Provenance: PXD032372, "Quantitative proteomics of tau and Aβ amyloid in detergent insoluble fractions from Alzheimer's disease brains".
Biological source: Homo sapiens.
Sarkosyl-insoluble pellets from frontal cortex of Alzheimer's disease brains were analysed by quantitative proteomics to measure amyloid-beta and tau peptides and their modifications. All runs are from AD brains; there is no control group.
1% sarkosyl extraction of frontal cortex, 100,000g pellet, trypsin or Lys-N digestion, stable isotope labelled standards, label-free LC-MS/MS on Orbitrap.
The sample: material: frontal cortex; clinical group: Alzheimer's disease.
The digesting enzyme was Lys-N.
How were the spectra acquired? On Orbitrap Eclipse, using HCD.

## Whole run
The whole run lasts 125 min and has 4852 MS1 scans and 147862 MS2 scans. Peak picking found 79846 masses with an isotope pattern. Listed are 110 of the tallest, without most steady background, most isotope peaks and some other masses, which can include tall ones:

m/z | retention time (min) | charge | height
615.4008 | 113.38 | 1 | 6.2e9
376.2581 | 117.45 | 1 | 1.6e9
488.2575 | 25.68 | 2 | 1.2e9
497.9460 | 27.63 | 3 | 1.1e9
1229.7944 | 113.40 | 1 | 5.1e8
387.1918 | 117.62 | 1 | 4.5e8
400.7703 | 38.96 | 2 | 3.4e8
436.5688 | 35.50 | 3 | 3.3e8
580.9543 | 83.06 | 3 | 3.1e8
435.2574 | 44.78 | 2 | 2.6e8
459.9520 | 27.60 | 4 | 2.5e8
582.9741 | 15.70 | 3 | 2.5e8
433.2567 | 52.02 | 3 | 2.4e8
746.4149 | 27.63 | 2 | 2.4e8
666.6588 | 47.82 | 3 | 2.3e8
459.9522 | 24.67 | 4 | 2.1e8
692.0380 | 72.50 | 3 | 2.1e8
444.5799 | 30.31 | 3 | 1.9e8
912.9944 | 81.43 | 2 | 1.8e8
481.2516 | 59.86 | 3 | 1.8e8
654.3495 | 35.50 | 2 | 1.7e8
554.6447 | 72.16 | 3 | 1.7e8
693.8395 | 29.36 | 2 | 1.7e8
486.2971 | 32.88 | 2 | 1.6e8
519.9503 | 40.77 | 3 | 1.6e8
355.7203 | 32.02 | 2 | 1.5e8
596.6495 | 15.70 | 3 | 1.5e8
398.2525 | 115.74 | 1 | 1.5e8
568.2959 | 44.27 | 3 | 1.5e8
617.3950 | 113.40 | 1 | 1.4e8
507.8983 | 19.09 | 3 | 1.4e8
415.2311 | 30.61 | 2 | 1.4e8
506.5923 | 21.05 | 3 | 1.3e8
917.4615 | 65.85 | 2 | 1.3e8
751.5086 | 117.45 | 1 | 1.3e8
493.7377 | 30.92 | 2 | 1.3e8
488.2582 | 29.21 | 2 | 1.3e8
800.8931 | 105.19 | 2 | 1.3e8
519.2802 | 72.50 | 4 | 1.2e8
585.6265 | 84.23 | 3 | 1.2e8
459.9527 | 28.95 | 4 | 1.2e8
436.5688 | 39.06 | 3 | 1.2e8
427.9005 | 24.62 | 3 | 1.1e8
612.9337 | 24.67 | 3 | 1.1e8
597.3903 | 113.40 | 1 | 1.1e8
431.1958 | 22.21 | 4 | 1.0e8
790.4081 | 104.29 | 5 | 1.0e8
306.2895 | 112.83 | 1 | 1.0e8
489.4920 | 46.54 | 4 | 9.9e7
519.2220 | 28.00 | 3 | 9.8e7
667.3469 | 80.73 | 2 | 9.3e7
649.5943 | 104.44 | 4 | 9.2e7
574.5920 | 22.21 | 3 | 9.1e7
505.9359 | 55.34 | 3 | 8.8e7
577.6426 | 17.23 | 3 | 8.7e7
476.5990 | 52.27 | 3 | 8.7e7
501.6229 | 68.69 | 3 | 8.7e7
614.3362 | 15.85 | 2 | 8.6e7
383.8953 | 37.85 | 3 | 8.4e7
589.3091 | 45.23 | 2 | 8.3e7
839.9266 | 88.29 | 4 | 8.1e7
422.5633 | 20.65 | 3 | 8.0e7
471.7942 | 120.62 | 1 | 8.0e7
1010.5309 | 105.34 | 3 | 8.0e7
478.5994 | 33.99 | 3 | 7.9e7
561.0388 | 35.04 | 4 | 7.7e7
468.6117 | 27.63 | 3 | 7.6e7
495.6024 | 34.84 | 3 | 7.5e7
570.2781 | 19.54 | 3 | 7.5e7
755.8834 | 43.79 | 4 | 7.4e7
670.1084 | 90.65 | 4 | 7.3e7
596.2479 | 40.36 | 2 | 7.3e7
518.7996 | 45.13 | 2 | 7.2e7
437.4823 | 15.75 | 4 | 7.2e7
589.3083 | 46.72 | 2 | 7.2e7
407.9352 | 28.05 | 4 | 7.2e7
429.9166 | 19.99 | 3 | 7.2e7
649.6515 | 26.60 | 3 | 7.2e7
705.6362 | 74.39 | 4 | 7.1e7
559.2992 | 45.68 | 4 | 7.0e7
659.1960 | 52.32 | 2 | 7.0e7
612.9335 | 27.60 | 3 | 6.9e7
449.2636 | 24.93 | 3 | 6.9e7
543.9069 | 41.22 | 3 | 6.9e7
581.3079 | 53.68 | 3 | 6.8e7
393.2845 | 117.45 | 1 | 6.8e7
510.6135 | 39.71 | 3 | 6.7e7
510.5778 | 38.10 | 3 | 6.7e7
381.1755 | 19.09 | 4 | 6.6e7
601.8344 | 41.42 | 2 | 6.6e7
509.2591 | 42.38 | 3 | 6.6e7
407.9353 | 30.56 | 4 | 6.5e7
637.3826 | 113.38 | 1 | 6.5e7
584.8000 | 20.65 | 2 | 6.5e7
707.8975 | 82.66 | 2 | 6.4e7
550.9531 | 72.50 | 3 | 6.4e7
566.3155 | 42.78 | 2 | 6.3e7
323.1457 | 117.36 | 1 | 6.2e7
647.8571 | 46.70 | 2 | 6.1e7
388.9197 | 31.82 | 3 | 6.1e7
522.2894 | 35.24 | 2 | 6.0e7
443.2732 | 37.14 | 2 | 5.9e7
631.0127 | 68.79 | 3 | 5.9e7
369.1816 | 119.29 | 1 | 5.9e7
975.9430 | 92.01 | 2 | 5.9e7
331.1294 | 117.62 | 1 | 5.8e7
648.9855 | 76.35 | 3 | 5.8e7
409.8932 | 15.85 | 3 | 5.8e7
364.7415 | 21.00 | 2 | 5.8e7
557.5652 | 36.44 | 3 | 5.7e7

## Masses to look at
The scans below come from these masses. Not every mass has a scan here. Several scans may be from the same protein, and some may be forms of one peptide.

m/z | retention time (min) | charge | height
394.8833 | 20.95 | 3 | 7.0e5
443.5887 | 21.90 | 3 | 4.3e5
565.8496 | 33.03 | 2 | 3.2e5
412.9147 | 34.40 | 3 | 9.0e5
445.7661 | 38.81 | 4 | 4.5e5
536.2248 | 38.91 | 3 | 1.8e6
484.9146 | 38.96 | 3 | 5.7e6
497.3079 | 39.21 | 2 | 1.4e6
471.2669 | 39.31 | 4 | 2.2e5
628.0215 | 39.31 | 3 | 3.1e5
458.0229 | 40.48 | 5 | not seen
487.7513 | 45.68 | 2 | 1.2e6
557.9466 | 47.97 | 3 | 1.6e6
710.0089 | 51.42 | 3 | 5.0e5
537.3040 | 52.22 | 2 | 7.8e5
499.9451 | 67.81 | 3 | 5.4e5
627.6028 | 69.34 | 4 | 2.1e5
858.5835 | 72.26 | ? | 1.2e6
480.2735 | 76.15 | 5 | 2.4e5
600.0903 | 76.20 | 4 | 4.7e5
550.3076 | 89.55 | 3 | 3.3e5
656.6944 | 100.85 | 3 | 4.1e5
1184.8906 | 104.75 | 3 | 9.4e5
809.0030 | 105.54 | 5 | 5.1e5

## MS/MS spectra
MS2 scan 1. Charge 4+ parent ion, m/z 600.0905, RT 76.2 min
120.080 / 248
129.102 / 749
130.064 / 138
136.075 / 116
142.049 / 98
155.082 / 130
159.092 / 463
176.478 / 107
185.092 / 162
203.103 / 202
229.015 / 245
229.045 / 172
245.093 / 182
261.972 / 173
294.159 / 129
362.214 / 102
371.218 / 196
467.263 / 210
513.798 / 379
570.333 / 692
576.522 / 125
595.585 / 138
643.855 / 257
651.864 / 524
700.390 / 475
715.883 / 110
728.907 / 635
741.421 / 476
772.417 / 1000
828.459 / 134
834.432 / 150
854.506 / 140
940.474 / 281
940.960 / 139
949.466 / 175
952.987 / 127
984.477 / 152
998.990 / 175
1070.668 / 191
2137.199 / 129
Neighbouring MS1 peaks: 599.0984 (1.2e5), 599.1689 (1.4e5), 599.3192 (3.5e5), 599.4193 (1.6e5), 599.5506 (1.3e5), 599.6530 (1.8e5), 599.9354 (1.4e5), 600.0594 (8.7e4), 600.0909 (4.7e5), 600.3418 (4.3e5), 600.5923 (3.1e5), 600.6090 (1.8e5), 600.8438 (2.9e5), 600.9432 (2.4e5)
Assigned peaks: y8^2+ (513.80) | y9^2+ (570.33) | y10^2+ (651.86) | y11^2+ (700.39) | y11^3+ (467.26) | y12^2+ (728.91) | y13^2+ (772.42) | b6 (741.42) | b6^2+ (371.22) | b7 (854.51) | b6-H2O^2+ (362.21) | precursor-H2O^4+ (595.59) | int(GP) (155.08) | Imm-Y (136.08) | Imm-W (159.09)
Candidate: KRVIEDLSGPYIWVPARERL
Certainty: 0.90

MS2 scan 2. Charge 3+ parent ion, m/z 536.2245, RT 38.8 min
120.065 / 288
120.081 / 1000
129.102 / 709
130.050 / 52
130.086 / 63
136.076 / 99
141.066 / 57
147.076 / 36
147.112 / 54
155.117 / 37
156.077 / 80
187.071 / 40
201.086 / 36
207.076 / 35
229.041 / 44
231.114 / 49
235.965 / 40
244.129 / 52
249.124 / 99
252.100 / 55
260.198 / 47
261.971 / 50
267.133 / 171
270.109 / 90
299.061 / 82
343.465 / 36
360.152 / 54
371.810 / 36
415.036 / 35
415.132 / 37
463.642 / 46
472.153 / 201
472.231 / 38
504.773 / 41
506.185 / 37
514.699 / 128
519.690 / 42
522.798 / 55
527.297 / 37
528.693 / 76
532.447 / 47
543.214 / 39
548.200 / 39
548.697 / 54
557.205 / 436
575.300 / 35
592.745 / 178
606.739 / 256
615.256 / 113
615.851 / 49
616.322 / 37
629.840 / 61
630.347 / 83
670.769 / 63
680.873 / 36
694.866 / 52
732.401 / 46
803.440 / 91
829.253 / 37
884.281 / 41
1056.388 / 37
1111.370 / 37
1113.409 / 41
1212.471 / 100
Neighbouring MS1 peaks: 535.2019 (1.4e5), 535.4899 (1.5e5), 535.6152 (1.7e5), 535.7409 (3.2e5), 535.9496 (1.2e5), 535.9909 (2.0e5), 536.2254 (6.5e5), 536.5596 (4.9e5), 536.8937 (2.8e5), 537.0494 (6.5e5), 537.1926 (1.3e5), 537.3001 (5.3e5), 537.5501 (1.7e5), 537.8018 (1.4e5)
Assigned peaks: no assignments
Candidate: no peptide assigned

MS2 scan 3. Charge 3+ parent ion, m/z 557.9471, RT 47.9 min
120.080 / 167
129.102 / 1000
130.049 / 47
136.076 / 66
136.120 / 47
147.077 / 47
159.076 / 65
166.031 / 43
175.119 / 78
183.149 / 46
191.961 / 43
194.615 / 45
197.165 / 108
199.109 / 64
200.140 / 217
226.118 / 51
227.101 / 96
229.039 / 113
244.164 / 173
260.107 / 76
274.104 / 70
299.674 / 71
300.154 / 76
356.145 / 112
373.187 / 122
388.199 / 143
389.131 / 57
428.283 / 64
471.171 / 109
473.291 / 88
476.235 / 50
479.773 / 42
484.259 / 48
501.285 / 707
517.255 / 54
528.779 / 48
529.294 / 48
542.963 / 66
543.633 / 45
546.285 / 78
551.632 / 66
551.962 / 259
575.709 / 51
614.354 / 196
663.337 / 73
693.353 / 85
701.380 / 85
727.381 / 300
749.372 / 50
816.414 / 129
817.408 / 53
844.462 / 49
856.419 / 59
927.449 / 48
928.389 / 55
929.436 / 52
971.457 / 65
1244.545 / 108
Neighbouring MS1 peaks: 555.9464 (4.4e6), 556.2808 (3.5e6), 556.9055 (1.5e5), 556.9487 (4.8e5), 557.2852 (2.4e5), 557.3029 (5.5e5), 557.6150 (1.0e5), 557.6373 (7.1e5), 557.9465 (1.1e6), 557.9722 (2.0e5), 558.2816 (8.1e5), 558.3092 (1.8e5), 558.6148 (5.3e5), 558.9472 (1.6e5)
Assigned peaks: y2 (244.16) | y4 (428.28) | y6 (614.35) | y7 (701.38) | y8 (816.41) | b3 (388.20) | b4 (501.29) | b5^2+ (299.67) | b6 (727.38) | b7 (856.42) | b8 (971.46) | b11 (1244.55) | y9-H2O (927.45) | b4-NH3 (484.26) | a4 (473.29) | int(SGE) (274.10) | int(GEL) (300.15) | int(PEE) (356.15) | int(C[Carbamidomethyl]VL) (373.19) | int(EDSG) (389.13) | int(PEED) (471.17)
Candidate: KC[Carbamidomethyl]VLPEEDSGELAKP
Certainty: 0.99

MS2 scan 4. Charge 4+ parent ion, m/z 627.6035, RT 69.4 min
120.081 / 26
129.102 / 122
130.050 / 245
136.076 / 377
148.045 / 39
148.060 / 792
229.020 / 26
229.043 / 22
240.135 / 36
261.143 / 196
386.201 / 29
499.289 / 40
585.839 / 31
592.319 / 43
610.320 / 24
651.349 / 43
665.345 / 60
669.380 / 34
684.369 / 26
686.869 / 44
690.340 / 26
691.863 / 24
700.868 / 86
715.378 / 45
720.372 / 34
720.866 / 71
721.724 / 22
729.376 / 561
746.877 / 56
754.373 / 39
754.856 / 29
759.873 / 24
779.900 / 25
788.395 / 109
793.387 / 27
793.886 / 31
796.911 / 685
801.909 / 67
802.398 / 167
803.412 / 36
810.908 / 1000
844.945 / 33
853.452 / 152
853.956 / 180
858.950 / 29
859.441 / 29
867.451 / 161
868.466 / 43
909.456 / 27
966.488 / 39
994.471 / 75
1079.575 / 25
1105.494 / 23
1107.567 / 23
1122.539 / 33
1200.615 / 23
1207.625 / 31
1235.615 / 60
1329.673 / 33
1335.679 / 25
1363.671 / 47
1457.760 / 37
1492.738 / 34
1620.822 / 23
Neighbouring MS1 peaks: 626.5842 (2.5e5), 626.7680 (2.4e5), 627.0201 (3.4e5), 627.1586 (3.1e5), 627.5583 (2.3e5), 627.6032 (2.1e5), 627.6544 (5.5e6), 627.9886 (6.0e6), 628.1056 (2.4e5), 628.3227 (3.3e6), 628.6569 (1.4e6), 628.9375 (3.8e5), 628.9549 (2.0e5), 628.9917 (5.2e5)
Assigned peaks: y8 (802.40) | y12^2+ (585.84) | b4 (499.29) | b12^2+ (669.38) | b2-H2O (240.14)
Candidate: KELQRQASPSIVIALAGNKADLAN
Certainty: 0.60

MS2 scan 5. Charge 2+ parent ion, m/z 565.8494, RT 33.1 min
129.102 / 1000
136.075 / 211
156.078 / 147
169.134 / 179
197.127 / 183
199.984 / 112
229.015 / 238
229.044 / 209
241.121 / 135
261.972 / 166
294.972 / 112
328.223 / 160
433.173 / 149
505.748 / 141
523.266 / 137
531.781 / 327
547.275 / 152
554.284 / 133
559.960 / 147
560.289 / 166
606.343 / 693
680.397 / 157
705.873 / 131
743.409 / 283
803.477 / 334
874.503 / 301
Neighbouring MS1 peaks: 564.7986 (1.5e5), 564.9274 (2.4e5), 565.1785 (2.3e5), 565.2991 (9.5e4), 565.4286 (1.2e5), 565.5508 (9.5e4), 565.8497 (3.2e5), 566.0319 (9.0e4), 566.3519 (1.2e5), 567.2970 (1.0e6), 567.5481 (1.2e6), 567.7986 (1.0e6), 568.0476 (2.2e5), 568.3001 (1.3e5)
Assigned peaks: y3 (328.22) | y7 (680.40) | y9 (874.50) | b8 (803.48)
Candidate: KKPPPPSAPVI
Certainty: 0.85

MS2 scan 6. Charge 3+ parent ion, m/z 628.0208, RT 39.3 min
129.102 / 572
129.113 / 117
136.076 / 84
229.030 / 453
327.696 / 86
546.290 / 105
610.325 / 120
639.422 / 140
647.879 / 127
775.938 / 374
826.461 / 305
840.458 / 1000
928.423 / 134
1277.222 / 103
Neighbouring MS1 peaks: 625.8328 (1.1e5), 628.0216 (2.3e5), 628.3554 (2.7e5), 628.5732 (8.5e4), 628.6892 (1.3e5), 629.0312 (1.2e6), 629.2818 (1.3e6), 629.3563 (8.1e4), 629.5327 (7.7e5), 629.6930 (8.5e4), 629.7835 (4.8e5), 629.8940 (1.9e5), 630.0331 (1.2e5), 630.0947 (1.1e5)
Assigned peaks: b6 (639.42) | b11^2+ (647.88) | b13^2+ (775.94) | b14^2+ (840.46) | Imm-R (129.11)
Candidate: KRAAVLLEQERQQEIA
Certainty: 0.90

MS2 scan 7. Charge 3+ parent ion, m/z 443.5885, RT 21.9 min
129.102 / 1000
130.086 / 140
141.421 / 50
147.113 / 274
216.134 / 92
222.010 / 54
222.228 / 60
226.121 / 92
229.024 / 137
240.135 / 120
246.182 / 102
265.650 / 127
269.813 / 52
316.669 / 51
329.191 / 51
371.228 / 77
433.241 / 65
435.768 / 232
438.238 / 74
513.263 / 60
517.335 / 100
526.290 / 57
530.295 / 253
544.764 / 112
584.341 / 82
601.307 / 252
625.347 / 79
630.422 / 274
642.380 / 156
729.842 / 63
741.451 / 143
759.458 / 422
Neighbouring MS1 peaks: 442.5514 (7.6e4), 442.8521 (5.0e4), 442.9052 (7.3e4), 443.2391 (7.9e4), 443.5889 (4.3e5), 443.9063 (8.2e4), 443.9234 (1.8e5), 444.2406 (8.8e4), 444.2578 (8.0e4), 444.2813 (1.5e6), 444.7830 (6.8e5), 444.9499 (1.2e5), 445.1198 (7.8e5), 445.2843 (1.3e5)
Assigned peaks: y1 (147.11) | y4 (433.24) | y5 (530.30) | y5^2+ (265.65) | b5 (584.34) | y1-H2O (129.10) | y1-NH3 (130.09) | y5-NH3 (513.26) | b2-NH3 (226.12) | b10-NH3^2+ (526.29)
Candidate: KNILDSKPTANK
Certainty: 0.90

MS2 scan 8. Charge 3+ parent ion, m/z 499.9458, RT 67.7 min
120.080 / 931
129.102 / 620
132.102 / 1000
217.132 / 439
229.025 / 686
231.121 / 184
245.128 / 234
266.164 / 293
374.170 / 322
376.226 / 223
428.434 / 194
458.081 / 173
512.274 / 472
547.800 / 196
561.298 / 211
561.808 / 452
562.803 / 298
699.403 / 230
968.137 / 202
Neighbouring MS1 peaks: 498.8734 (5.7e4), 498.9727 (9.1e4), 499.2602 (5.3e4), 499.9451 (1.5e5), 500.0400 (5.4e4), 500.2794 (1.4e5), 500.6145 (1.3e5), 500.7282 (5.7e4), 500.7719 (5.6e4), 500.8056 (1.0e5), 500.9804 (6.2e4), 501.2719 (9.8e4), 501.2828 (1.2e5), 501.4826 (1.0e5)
Assigned peaks: y1 (132.10) | y3 (376.23) | b2 (266.16) | b9^2+ (512.27) | b10^2+ (561.81) | int(PF-CO) (217.13) | int(PF) (245.13) | int(PFE) (374.17) | Imm-F (120.08)
Candidate: KHANAKPFEVPFL
Certainty: 0.90

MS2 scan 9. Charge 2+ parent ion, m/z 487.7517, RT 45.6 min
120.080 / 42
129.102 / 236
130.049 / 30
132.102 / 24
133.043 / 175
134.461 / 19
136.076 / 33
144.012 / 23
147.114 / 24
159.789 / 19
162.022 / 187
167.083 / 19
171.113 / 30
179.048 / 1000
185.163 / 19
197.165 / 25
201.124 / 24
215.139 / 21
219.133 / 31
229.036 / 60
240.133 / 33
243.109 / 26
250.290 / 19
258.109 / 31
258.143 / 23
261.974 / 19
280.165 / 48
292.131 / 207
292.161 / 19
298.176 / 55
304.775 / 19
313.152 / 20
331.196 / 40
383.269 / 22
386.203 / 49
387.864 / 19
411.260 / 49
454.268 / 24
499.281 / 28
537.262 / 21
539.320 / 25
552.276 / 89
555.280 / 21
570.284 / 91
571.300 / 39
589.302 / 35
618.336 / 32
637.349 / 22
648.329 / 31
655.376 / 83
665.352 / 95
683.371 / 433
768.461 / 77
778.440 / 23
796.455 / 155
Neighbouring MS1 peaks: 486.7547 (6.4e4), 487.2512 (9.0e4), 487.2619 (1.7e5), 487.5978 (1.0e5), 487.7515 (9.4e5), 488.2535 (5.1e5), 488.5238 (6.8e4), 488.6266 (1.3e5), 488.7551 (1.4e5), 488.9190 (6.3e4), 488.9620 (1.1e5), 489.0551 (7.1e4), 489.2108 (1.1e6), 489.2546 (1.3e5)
Assigned peaks: y1 (179.05) | y2 (292.13) | y5 (589.30) | b2 (258.14) | b4 (386.20) | b6 (570.28) | b7 (683.37) | b8 (796.46) | b2-H2O (240.13) | b6-H2O (552.28) | b7-H2O (665.35) | b8-H2O (778.44) | a7 (655.38) | a8 (768.46) | int(SL) (201.12) | int(EGA) (258.11) | int(PSL-H2O) (280.17) | int(PSL) (298.18) | int(GAPS) (313.15) | int(PSLL) (411.26) | Imm-C(cam) (133.04)
Candidate: KEGAPSLLC[Carbamidomethyl]
Certainty: 0.99

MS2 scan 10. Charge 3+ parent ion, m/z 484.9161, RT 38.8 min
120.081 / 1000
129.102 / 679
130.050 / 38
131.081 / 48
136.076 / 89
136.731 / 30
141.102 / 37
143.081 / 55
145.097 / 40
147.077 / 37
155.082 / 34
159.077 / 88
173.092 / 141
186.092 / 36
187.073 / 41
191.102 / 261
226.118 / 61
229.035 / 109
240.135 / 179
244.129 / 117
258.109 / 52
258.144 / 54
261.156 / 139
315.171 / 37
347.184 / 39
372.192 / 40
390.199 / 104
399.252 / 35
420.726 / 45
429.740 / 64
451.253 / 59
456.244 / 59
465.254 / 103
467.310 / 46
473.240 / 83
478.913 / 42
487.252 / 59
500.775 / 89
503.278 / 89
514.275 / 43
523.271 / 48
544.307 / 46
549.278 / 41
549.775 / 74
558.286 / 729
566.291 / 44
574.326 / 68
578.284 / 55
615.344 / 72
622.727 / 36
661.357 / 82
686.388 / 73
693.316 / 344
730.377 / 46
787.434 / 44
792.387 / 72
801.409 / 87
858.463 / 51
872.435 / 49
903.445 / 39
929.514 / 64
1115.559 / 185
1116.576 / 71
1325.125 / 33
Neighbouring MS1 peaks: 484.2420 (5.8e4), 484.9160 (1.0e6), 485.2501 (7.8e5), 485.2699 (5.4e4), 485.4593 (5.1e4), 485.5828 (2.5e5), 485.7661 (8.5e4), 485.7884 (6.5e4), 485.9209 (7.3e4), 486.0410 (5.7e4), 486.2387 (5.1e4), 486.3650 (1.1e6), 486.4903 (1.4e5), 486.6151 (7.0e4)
Assigned peaks: y2 (191.10) | b2 (244.13) | b3 (315.17) | b5 (544.31) | b6 (615.34) | b7 (686.39) | b8 (787.43) | b9 (858.46) | b9^2+ (429.74) | b10 (929.51) | b10^2+ (465.25) | b11^2+ (500.78) | b12 (1115.56) | b12^2+ (558.29) | y2-H2O (173.09) | b2-H2O (226.12) | b9-H2O^2+ (420.73) | b10-H2O^2+ (456.24) | b12-H2O^2+ (549.28) | b12-NH3^2+ (549.78) | precursor-H2O^3+ (478.91) | int(AA) (143.08) | int(DA-CO) (159.08) | int(DA) (187.07) | int(AAD) (258.11) | Imm-F (120.08)
Candidate: KDATKAATAAADFTA
Certainty: 0.99

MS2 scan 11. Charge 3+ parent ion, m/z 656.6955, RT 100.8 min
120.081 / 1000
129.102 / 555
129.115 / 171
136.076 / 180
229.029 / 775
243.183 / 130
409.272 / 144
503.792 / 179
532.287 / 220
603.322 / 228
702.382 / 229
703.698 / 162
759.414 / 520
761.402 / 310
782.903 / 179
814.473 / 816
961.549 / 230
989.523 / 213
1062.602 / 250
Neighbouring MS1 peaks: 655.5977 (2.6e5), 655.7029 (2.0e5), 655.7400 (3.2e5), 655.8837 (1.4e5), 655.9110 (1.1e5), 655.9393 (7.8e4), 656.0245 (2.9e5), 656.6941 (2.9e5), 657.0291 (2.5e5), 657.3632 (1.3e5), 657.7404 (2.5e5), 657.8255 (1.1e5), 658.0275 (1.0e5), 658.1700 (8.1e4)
Assigned peaks: y7 (814.47) | y8 (961.55) | y9 (1062.60) | b4 (532.29) | b5 (603.32) | b6 (702.38) | b7 (759.41) | b13^2+ (761.40) | b9-H2O (989.52) | a1 (129.12) | Imm-F (120.08)
Candidate: RIFDAVGFTFPNRLLTT
Certainty: 0.99

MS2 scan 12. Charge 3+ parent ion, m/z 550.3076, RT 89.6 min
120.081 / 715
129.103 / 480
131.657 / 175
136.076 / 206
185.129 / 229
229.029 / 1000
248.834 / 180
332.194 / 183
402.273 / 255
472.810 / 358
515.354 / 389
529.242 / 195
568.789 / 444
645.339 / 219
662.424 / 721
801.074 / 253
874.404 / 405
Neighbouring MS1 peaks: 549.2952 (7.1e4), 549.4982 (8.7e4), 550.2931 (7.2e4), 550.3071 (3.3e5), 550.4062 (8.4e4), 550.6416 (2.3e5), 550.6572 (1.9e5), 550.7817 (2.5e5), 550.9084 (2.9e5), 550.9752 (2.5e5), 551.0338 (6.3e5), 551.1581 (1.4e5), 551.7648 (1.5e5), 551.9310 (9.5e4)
Assigned peaks: y4 (402.27) | y5 (515.35) | y6 (662.42) | b6 (645.34) | b8 (874.40) | y1-H2O (129.10) | b5-NH3 (529.24) | int(LA) (185.13) | int(FLA) (332.19) | Imm-F (120.08)
Candidate: KTAMNVNDLFLAIAK
Certainty: 0.90

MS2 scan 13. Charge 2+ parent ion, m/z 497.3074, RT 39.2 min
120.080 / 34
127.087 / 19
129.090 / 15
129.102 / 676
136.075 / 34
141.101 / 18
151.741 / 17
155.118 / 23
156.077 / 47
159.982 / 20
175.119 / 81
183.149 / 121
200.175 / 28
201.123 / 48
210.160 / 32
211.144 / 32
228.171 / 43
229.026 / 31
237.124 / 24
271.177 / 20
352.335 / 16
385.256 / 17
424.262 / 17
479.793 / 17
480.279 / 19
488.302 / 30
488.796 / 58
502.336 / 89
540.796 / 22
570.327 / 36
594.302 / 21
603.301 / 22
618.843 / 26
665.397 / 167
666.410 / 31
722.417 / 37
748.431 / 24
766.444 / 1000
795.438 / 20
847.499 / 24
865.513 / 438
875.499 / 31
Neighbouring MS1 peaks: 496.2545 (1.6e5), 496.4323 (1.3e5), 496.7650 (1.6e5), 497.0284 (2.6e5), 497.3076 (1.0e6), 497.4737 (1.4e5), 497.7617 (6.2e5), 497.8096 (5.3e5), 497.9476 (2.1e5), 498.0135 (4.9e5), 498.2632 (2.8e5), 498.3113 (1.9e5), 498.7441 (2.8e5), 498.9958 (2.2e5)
Assigned peaks: y1 (175.12) | y4 (502.34) | y5 (665.40) | y6 (766.44) | y7 (865.51) | b2 (228.17) | y2-NH3 (271.18) | y6-H2O (748.43) | y7-H2O (847.50) | b2-H2O (210.16) | b2-NH3 (211.14) | a2 (200.18) | precursor-H2O^2+ (488.30) | precursor-NH3^2+ (488.80) | int(VT) (201.12) | Imm-Y (136.08)
Candidate: KVTYTLLR
Certainty: 0.99

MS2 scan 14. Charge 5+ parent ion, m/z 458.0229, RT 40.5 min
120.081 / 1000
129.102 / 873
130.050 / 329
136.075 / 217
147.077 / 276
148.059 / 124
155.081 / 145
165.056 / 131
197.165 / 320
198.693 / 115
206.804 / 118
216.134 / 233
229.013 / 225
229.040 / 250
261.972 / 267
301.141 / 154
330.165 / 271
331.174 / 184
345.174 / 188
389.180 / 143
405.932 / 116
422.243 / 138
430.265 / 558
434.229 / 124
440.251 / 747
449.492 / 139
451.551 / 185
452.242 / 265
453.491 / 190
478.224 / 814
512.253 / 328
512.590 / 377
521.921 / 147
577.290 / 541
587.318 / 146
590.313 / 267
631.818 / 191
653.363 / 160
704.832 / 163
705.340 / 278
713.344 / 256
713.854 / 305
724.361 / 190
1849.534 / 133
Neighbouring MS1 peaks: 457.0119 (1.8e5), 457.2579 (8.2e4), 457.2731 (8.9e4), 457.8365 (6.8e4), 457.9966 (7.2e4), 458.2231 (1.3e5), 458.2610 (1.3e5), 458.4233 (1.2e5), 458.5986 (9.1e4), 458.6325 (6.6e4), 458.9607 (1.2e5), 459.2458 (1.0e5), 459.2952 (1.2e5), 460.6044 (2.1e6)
Assigned peaks: y1 (148.06) | y4 (478.22) | y5 (577.29) | y6 (724.36) | y11^3+ (451.55) | b10^2+ (631.82) | b11^2+ (713.34) | y1-H2O (130.05) | b11-NH3^2+ (704.83) | int(SSR) (331.17) | Imm-F (120.08) | Imm-Y (136.08) | b11-NH3^2+ 13C (705.34)
Candidate: KREYEIDGRDYHFVSSRE
Certainty: 0.90

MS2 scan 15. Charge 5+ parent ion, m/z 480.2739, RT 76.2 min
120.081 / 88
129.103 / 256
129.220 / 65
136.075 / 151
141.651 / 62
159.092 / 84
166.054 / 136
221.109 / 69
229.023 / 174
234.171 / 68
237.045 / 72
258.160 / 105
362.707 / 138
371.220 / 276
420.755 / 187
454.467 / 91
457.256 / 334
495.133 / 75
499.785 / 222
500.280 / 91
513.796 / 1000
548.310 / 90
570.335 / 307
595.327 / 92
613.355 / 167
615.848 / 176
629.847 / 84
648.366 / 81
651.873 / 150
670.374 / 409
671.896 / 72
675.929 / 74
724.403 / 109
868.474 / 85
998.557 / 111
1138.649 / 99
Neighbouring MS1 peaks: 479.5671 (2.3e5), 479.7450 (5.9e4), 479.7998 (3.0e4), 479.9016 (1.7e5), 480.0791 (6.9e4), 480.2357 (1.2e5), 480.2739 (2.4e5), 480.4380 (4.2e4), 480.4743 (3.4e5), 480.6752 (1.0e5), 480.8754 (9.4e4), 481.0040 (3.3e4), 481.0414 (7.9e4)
The same neutral mass as scan 1, at another charge and at about the same time. The peaks in common include scan 1's b6^2+, y8^2+, y9^2+ and y10^2+.
Assigned peaks: y7^2+ (420.76) | y8^2+ (513.80) | y9^2+ (570.34) | y10^2+ (651.87) | b6^2+ (371.22) | b9 (998.56) | b9^2+ (499.79) | b10^2+ (548.31) | b11^2+ (629.85) | b6-NH3 (724.40) | b6-NH3^2+ (362.71) | b15-H2O^2+ (868.47) | Imm-Y (136.08) | Imm-W (159.09)
Candidate: KRVIEDLSGPYIWVPARERL
Certainty: 0.90

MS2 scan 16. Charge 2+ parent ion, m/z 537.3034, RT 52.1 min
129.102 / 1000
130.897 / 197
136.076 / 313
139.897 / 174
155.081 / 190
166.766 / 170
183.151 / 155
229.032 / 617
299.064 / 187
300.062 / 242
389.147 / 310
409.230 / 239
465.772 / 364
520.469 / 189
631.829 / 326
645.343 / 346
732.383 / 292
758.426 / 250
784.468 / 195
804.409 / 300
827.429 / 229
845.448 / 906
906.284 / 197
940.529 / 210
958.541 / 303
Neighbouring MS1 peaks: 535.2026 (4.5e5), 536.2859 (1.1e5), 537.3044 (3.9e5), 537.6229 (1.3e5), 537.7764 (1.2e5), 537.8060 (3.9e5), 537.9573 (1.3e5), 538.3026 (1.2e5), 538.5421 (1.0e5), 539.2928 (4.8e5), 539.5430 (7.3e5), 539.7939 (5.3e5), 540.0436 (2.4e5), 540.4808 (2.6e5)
Assigned peaks: b5 (645.34) | b6 (758.43) | b7 (845.45) | b8 (958.54) | b7-H2O (827.43) | b8-H2O (940.53) | int(C[Carbamidomethyl]DL) (389.15)
Candidate: KKC[Carbamidomethyl]DLISIP
Certainty: 0.90

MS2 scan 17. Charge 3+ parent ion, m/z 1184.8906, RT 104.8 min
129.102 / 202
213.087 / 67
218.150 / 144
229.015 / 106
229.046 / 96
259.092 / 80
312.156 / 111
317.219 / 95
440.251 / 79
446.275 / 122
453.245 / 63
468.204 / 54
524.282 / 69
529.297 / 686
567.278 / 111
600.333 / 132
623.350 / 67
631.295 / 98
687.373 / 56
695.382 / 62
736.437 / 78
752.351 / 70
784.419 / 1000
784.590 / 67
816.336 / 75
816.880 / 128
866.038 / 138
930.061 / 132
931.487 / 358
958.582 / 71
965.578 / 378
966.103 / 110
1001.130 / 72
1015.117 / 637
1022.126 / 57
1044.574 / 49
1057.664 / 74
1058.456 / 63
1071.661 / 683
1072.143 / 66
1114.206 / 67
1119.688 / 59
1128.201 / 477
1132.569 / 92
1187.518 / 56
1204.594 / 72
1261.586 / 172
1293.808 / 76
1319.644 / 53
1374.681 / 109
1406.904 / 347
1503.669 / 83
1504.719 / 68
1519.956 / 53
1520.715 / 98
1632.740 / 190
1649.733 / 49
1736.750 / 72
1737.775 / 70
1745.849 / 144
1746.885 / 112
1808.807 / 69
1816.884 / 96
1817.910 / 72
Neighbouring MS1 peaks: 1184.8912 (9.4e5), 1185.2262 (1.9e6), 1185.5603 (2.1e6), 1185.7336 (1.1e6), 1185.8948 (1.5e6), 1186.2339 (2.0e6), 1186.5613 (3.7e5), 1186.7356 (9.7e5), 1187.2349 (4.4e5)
Assigned peaks: y2 (218.15) | y3 (317.22) | y5 (529.30) | y6 (600.33) | y7 (687.37) | y8 (784.42) | y9 (931.49) | y10 (1044.57) | y11 (1204.59) | y12 (1319.64) | y14 (1520.72) | y15 (1649.73) | y16 (1736.75) | b4 (446.28) | b10 (1132.57) | b11 (1261.59) | b11^2+ (631.30) | b12 (1374.68) | b13^2+ (752.35) | b14 (1632.74) | b14^2+ (816.88) | b15 (1745.85) | b16 (1816.88) | y14-NH3 (1503.67) | int(PD) (213.09) | int(EE) (259.09) | int(PDV) (312.16) | int(PDVK) (440.25) | int(PSAPDV) (567.28)
Candidate: KIGFPETTEEELEEIASENSDC[Carbamidomethyl]IFPSAPDVKA
Certainty: 0.99

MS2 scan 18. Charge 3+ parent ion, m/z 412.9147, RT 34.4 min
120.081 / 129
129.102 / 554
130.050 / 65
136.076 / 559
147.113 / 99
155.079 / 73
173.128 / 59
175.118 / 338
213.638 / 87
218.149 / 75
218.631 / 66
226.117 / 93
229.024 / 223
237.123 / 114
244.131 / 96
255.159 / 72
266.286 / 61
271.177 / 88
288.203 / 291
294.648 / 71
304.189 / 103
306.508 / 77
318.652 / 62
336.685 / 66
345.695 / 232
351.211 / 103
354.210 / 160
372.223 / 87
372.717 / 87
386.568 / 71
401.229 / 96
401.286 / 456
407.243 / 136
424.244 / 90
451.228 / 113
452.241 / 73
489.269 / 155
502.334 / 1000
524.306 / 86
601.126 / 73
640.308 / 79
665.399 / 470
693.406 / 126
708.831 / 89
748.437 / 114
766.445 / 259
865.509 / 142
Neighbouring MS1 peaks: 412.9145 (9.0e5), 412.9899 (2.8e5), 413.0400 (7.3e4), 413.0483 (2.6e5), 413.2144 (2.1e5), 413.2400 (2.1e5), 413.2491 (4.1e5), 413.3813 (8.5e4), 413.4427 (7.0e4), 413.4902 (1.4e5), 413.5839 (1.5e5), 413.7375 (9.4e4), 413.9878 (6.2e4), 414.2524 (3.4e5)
Relative to scan 13, the neutral mass is about 243.12 Da heavier. Shared peaks include that scan's y1, y4, y5, y6 and y7.
Assigned peaks: y1 (175.12) | y2 (288.20) | y3 (401.29) | y4 (502.33) | y5 (665.40) | y6 (766.45) | y7 (865.51) | b2 (244.13) | b3 (372.22) | y2-NH3 (271.18) | y6-H2O (748.44) | b2-H2O (226.12) | b3-H2O (354.21) | precursor-NH3^3+ (407.24) | Imm-Y (136.08)
Candidate: KDKVTYTLLR
Certainty: 0.99

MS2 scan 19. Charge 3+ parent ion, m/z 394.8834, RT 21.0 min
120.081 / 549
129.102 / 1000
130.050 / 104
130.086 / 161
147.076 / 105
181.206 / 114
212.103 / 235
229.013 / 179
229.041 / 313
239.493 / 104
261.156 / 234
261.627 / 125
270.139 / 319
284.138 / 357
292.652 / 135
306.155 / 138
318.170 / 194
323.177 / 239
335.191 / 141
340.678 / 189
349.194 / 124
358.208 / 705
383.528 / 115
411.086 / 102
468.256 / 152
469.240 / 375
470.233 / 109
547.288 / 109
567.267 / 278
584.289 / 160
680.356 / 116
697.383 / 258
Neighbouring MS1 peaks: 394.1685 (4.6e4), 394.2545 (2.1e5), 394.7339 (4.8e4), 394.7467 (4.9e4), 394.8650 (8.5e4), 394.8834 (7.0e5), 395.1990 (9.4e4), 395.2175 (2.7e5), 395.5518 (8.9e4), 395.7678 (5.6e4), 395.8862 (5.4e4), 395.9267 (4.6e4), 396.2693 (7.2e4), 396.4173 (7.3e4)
Assigned peaks: y2 (261.16) | y3 (358.21) | b3 (323.18) | b5 (584.29) | b5^2+ (292.65) | b6 (697.38) | b6^2+ (349.19) | y1-H2O (129.10) | y1-NH3 (130.09) | y4-H2O (468.26) | y4-NH3 (469.24) | b3-NH3 (306.16) | b5-NH3 (567.27) | b5-NH3^2+ (284.14) | b6-NH3 (680.36) | b6-NH3^2+ (340.68) | int(PN) (212.10) | Imm-F (120.08)
Candidate: KGHFNIQPNK
Certainty: 0.99

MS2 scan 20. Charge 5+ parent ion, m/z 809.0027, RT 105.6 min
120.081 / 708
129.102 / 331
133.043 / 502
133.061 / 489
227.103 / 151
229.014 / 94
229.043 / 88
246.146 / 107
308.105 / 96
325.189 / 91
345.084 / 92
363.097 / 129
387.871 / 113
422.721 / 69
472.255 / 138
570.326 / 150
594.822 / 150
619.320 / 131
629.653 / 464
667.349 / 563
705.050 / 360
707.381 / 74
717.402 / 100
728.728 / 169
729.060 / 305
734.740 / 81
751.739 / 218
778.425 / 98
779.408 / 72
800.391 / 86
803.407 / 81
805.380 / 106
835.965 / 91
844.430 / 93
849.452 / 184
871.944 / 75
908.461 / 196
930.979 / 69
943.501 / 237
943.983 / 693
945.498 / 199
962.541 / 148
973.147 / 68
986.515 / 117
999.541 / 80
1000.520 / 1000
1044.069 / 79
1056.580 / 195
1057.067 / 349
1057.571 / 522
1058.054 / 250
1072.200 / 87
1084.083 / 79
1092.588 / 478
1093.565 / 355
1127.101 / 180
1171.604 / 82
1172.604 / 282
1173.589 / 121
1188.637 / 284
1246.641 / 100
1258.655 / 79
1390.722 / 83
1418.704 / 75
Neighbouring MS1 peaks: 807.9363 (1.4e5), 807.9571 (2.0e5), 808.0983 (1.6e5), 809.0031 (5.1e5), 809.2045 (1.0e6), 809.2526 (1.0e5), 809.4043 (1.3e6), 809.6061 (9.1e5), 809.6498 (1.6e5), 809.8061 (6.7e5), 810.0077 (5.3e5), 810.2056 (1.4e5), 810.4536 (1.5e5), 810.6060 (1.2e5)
Assigned peaks: y1 (133.06) | y2 (246.15) | y5 (570.33) | y6 (707.38) | y7 (778.43) | y8 (849.45) | y9 (962.54) | y11 (1188.64) | y11^2+ (594.82) | y13 (1390.72) | b17^2+ (908.46) | b18^2+ (943.98) | b18^3+ (629.65) | b19^2+ (1000.52) | b19^3+ (667.35) | b20^2+ (1057.07) | b20^3+ (705.05) | b21^2+ (1092.59) | b21^3+ (728.73) | b22^2+ (1172.60) | y9-NH3 (945.50) | y11-NH3 (1171.60) | b21-NH3^2+ (1084.08) | int(PE) (227.10) | int(C[Carbamidomethyl]F) (308.11) | int(PQV) (325.19) | int(C[Carbamidomethyl]SD-H2O) (345.08) | int(C[Carbamidomethyl]SD) (363.10) | int(PELAAH) (619.32) | Imm-F (120.08) | Imm-C(cam) (133.04) | b21^3+ 13C (729.06) | b20^2+ 13C (1057.57)
Candidate: KEAPDGC[Carbamidomethyl]PDHVLRALGVALLAC[Carbamidomethyl]FC[Carbamidomethyl]SDPELAAHPQVLN
Certainty: 0.90

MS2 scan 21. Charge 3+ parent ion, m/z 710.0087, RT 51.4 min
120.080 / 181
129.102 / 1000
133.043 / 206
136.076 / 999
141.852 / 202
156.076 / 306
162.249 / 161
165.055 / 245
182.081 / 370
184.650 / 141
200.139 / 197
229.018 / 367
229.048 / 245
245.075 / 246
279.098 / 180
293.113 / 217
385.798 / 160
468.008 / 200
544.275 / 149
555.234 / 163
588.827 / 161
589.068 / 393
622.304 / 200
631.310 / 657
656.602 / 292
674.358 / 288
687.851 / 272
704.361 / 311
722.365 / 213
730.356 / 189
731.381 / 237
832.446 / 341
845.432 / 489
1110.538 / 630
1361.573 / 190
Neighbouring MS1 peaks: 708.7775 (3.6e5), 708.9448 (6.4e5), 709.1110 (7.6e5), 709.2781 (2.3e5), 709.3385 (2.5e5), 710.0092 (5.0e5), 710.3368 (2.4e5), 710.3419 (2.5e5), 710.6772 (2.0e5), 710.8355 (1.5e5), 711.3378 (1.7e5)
Assigned peaks: y1 (182.08) | b13^2+ (631.31) | b14^2+ (687.85) | b17^2+ (845.43) | y2-NH3 (293.11) | b13-H2O^2+ (622.30) | b15-H2O^2+ (722.37) | Imm-Y (136.08)
Candidate: KRTGSNISGASSDISLDEQY
Certainty: 0.90

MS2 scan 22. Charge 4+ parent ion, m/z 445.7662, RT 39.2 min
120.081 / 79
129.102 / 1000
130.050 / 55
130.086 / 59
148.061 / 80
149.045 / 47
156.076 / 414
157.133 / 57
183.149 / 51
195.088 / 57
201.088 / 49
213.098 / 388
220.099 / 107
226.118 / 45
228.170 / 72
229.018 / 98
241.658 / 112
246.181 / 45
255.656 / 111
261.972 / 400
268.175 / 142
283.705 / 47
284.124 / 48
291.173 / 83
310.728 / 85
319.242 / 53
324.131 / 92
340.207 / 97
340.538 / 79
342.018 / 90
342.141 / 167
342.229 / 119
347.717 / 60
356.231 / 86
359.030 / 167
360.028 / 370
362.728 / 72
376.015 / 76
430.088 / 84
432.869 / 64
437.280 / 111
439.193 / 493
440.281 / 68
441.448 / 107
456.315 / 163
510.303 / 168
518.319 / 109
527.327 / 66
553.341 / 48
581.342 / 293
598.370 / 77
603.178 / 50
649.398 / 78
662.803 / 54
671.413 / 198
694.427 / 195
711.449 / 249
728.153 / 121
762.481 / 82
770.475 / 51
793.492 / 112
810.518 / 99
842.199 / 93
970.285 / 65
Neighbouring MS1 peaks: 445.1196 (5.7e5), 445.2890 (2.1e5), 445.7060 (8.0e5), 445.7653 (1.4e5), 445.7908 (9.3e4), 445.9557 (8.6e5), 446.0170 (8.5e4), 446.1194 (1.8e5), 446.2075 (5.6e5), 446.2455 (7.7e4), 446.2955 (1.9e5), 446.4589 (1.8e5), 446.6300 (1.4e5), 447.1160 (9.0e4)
Assigned peaks: y1 (148.06) | b2 (228.17) | b6 (711.45) | b6^2+ (356.23) | y1-H2O (130.05) | y2-H2O (201.09) | b6-NH3 (694.43) | b6-NH3^2+ (347.72)
Candidate: KVRVIDPRKQEIVAE
Certainty: 0.60

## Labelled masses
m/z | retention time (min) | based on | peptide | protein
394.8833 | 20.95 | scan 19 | KGHFNIQPNK | CYB5R1
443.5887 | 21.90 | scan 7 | KNILDSKPTANK | CORO1C
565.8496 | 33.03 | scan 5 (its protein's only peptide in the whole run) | KKPPPPSAPVI | SH3KBP1 (rests on one peptide)
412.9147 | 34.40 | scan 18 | KDKVTYTLLR | SLC4A4
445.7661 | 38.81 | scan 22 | KVRVIDPRKQEIVAE (uncertain) | CORO1C, if the peptide is right
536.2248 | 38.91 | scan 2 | not assigned | -
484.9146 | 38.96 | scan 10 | KDATKAATAAADFTA | STRAP
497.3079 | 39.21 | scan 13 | KVTYTLLR | SLC4A4
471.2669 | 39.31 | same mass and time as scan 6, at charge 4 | KRAAVLLEQERQQEIA | SF3B2
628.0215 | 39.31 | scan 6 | KRAAVLLEQERQQEIA | SF3B2
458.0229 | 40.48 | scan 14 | KREYEIDGRDYHFVSSRE | DLG4
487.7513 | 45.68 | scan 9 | KEGAPSLLC[Carbamidomethyl] | NCDN
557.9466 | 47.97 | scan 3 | KC[Carbamidomethyl]VLPEEDSGELAKP | STRAP
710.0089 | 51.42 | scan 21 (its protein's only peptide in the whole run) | KRTGSNISGASSDISLDEQY | OSBP (rests on one peptide)
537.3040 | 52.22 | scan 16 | KKC[Carbamidomethyl]DLISIP | CORO1C
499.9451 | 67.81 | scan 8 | KHANAKPFEVPFL | NUDT5
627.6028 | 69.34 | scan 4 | KELQRQASPSIVIALAGNKADLAN (uncertain) | RAB5B, if the peptide is right
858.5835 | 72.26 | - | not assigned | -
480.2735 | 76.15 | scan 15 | KRVIEDLSGPYIWVPARERL | DLG4
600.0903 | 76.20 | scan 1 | KRVIEDLSGPYIWVPARERL | DLG4
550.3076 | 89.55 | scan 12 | KTAMNVNDLFLAIAK | RAB5B
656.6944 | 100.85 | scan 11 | RIFDAVGFTFPNRLLTT | NCDN
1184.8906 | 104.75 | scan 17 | KIGFPETTEEELEEIASENSDC[Carbamidomethyl]IFPSAPDVKA | STRAP
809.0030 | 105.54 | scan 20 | KEAPDGC[Carbamidomethyl]PDHVLRALGVALLAC[Carbamidomethyl]FC[Carbamidomethyl]SDPELAAHPQVLN | NCDN

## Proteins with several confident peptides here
- Scans 1, 14 and 15: 2 peptides of Disks large homolog 4 (DLG4, P78352). These scans cover residues 570-587 and 705-724 of its 724 residues.
- Scans 3, 10 and 17: 3 peptides of Serine-threonine kinase receptor-associated protein (STRAP, Q9Y3F4). These scans cover residues 69-83 and 304-350 of its 350 residues.
- Scans 7 and 16: 2 peptides of Coronin-1C (CORO1C, Q9ULV4). These scans cover residues 407-426 of its 474 residues. Scan 22 may belong here too.
- Scans 9, 11 and 20: 3 peptides of Neurochondrin (NCDN, Q9UBB6). These scans cover residues 75-128 and 483-491 of its 729 residues.
- Scans 13 and 18: 2 peptides of Electrogenic sodium bicarbonate cotransporter 1 (SLC4A4, Q9Y6R1). These scans cover residues 201-210 of its 1079 residues.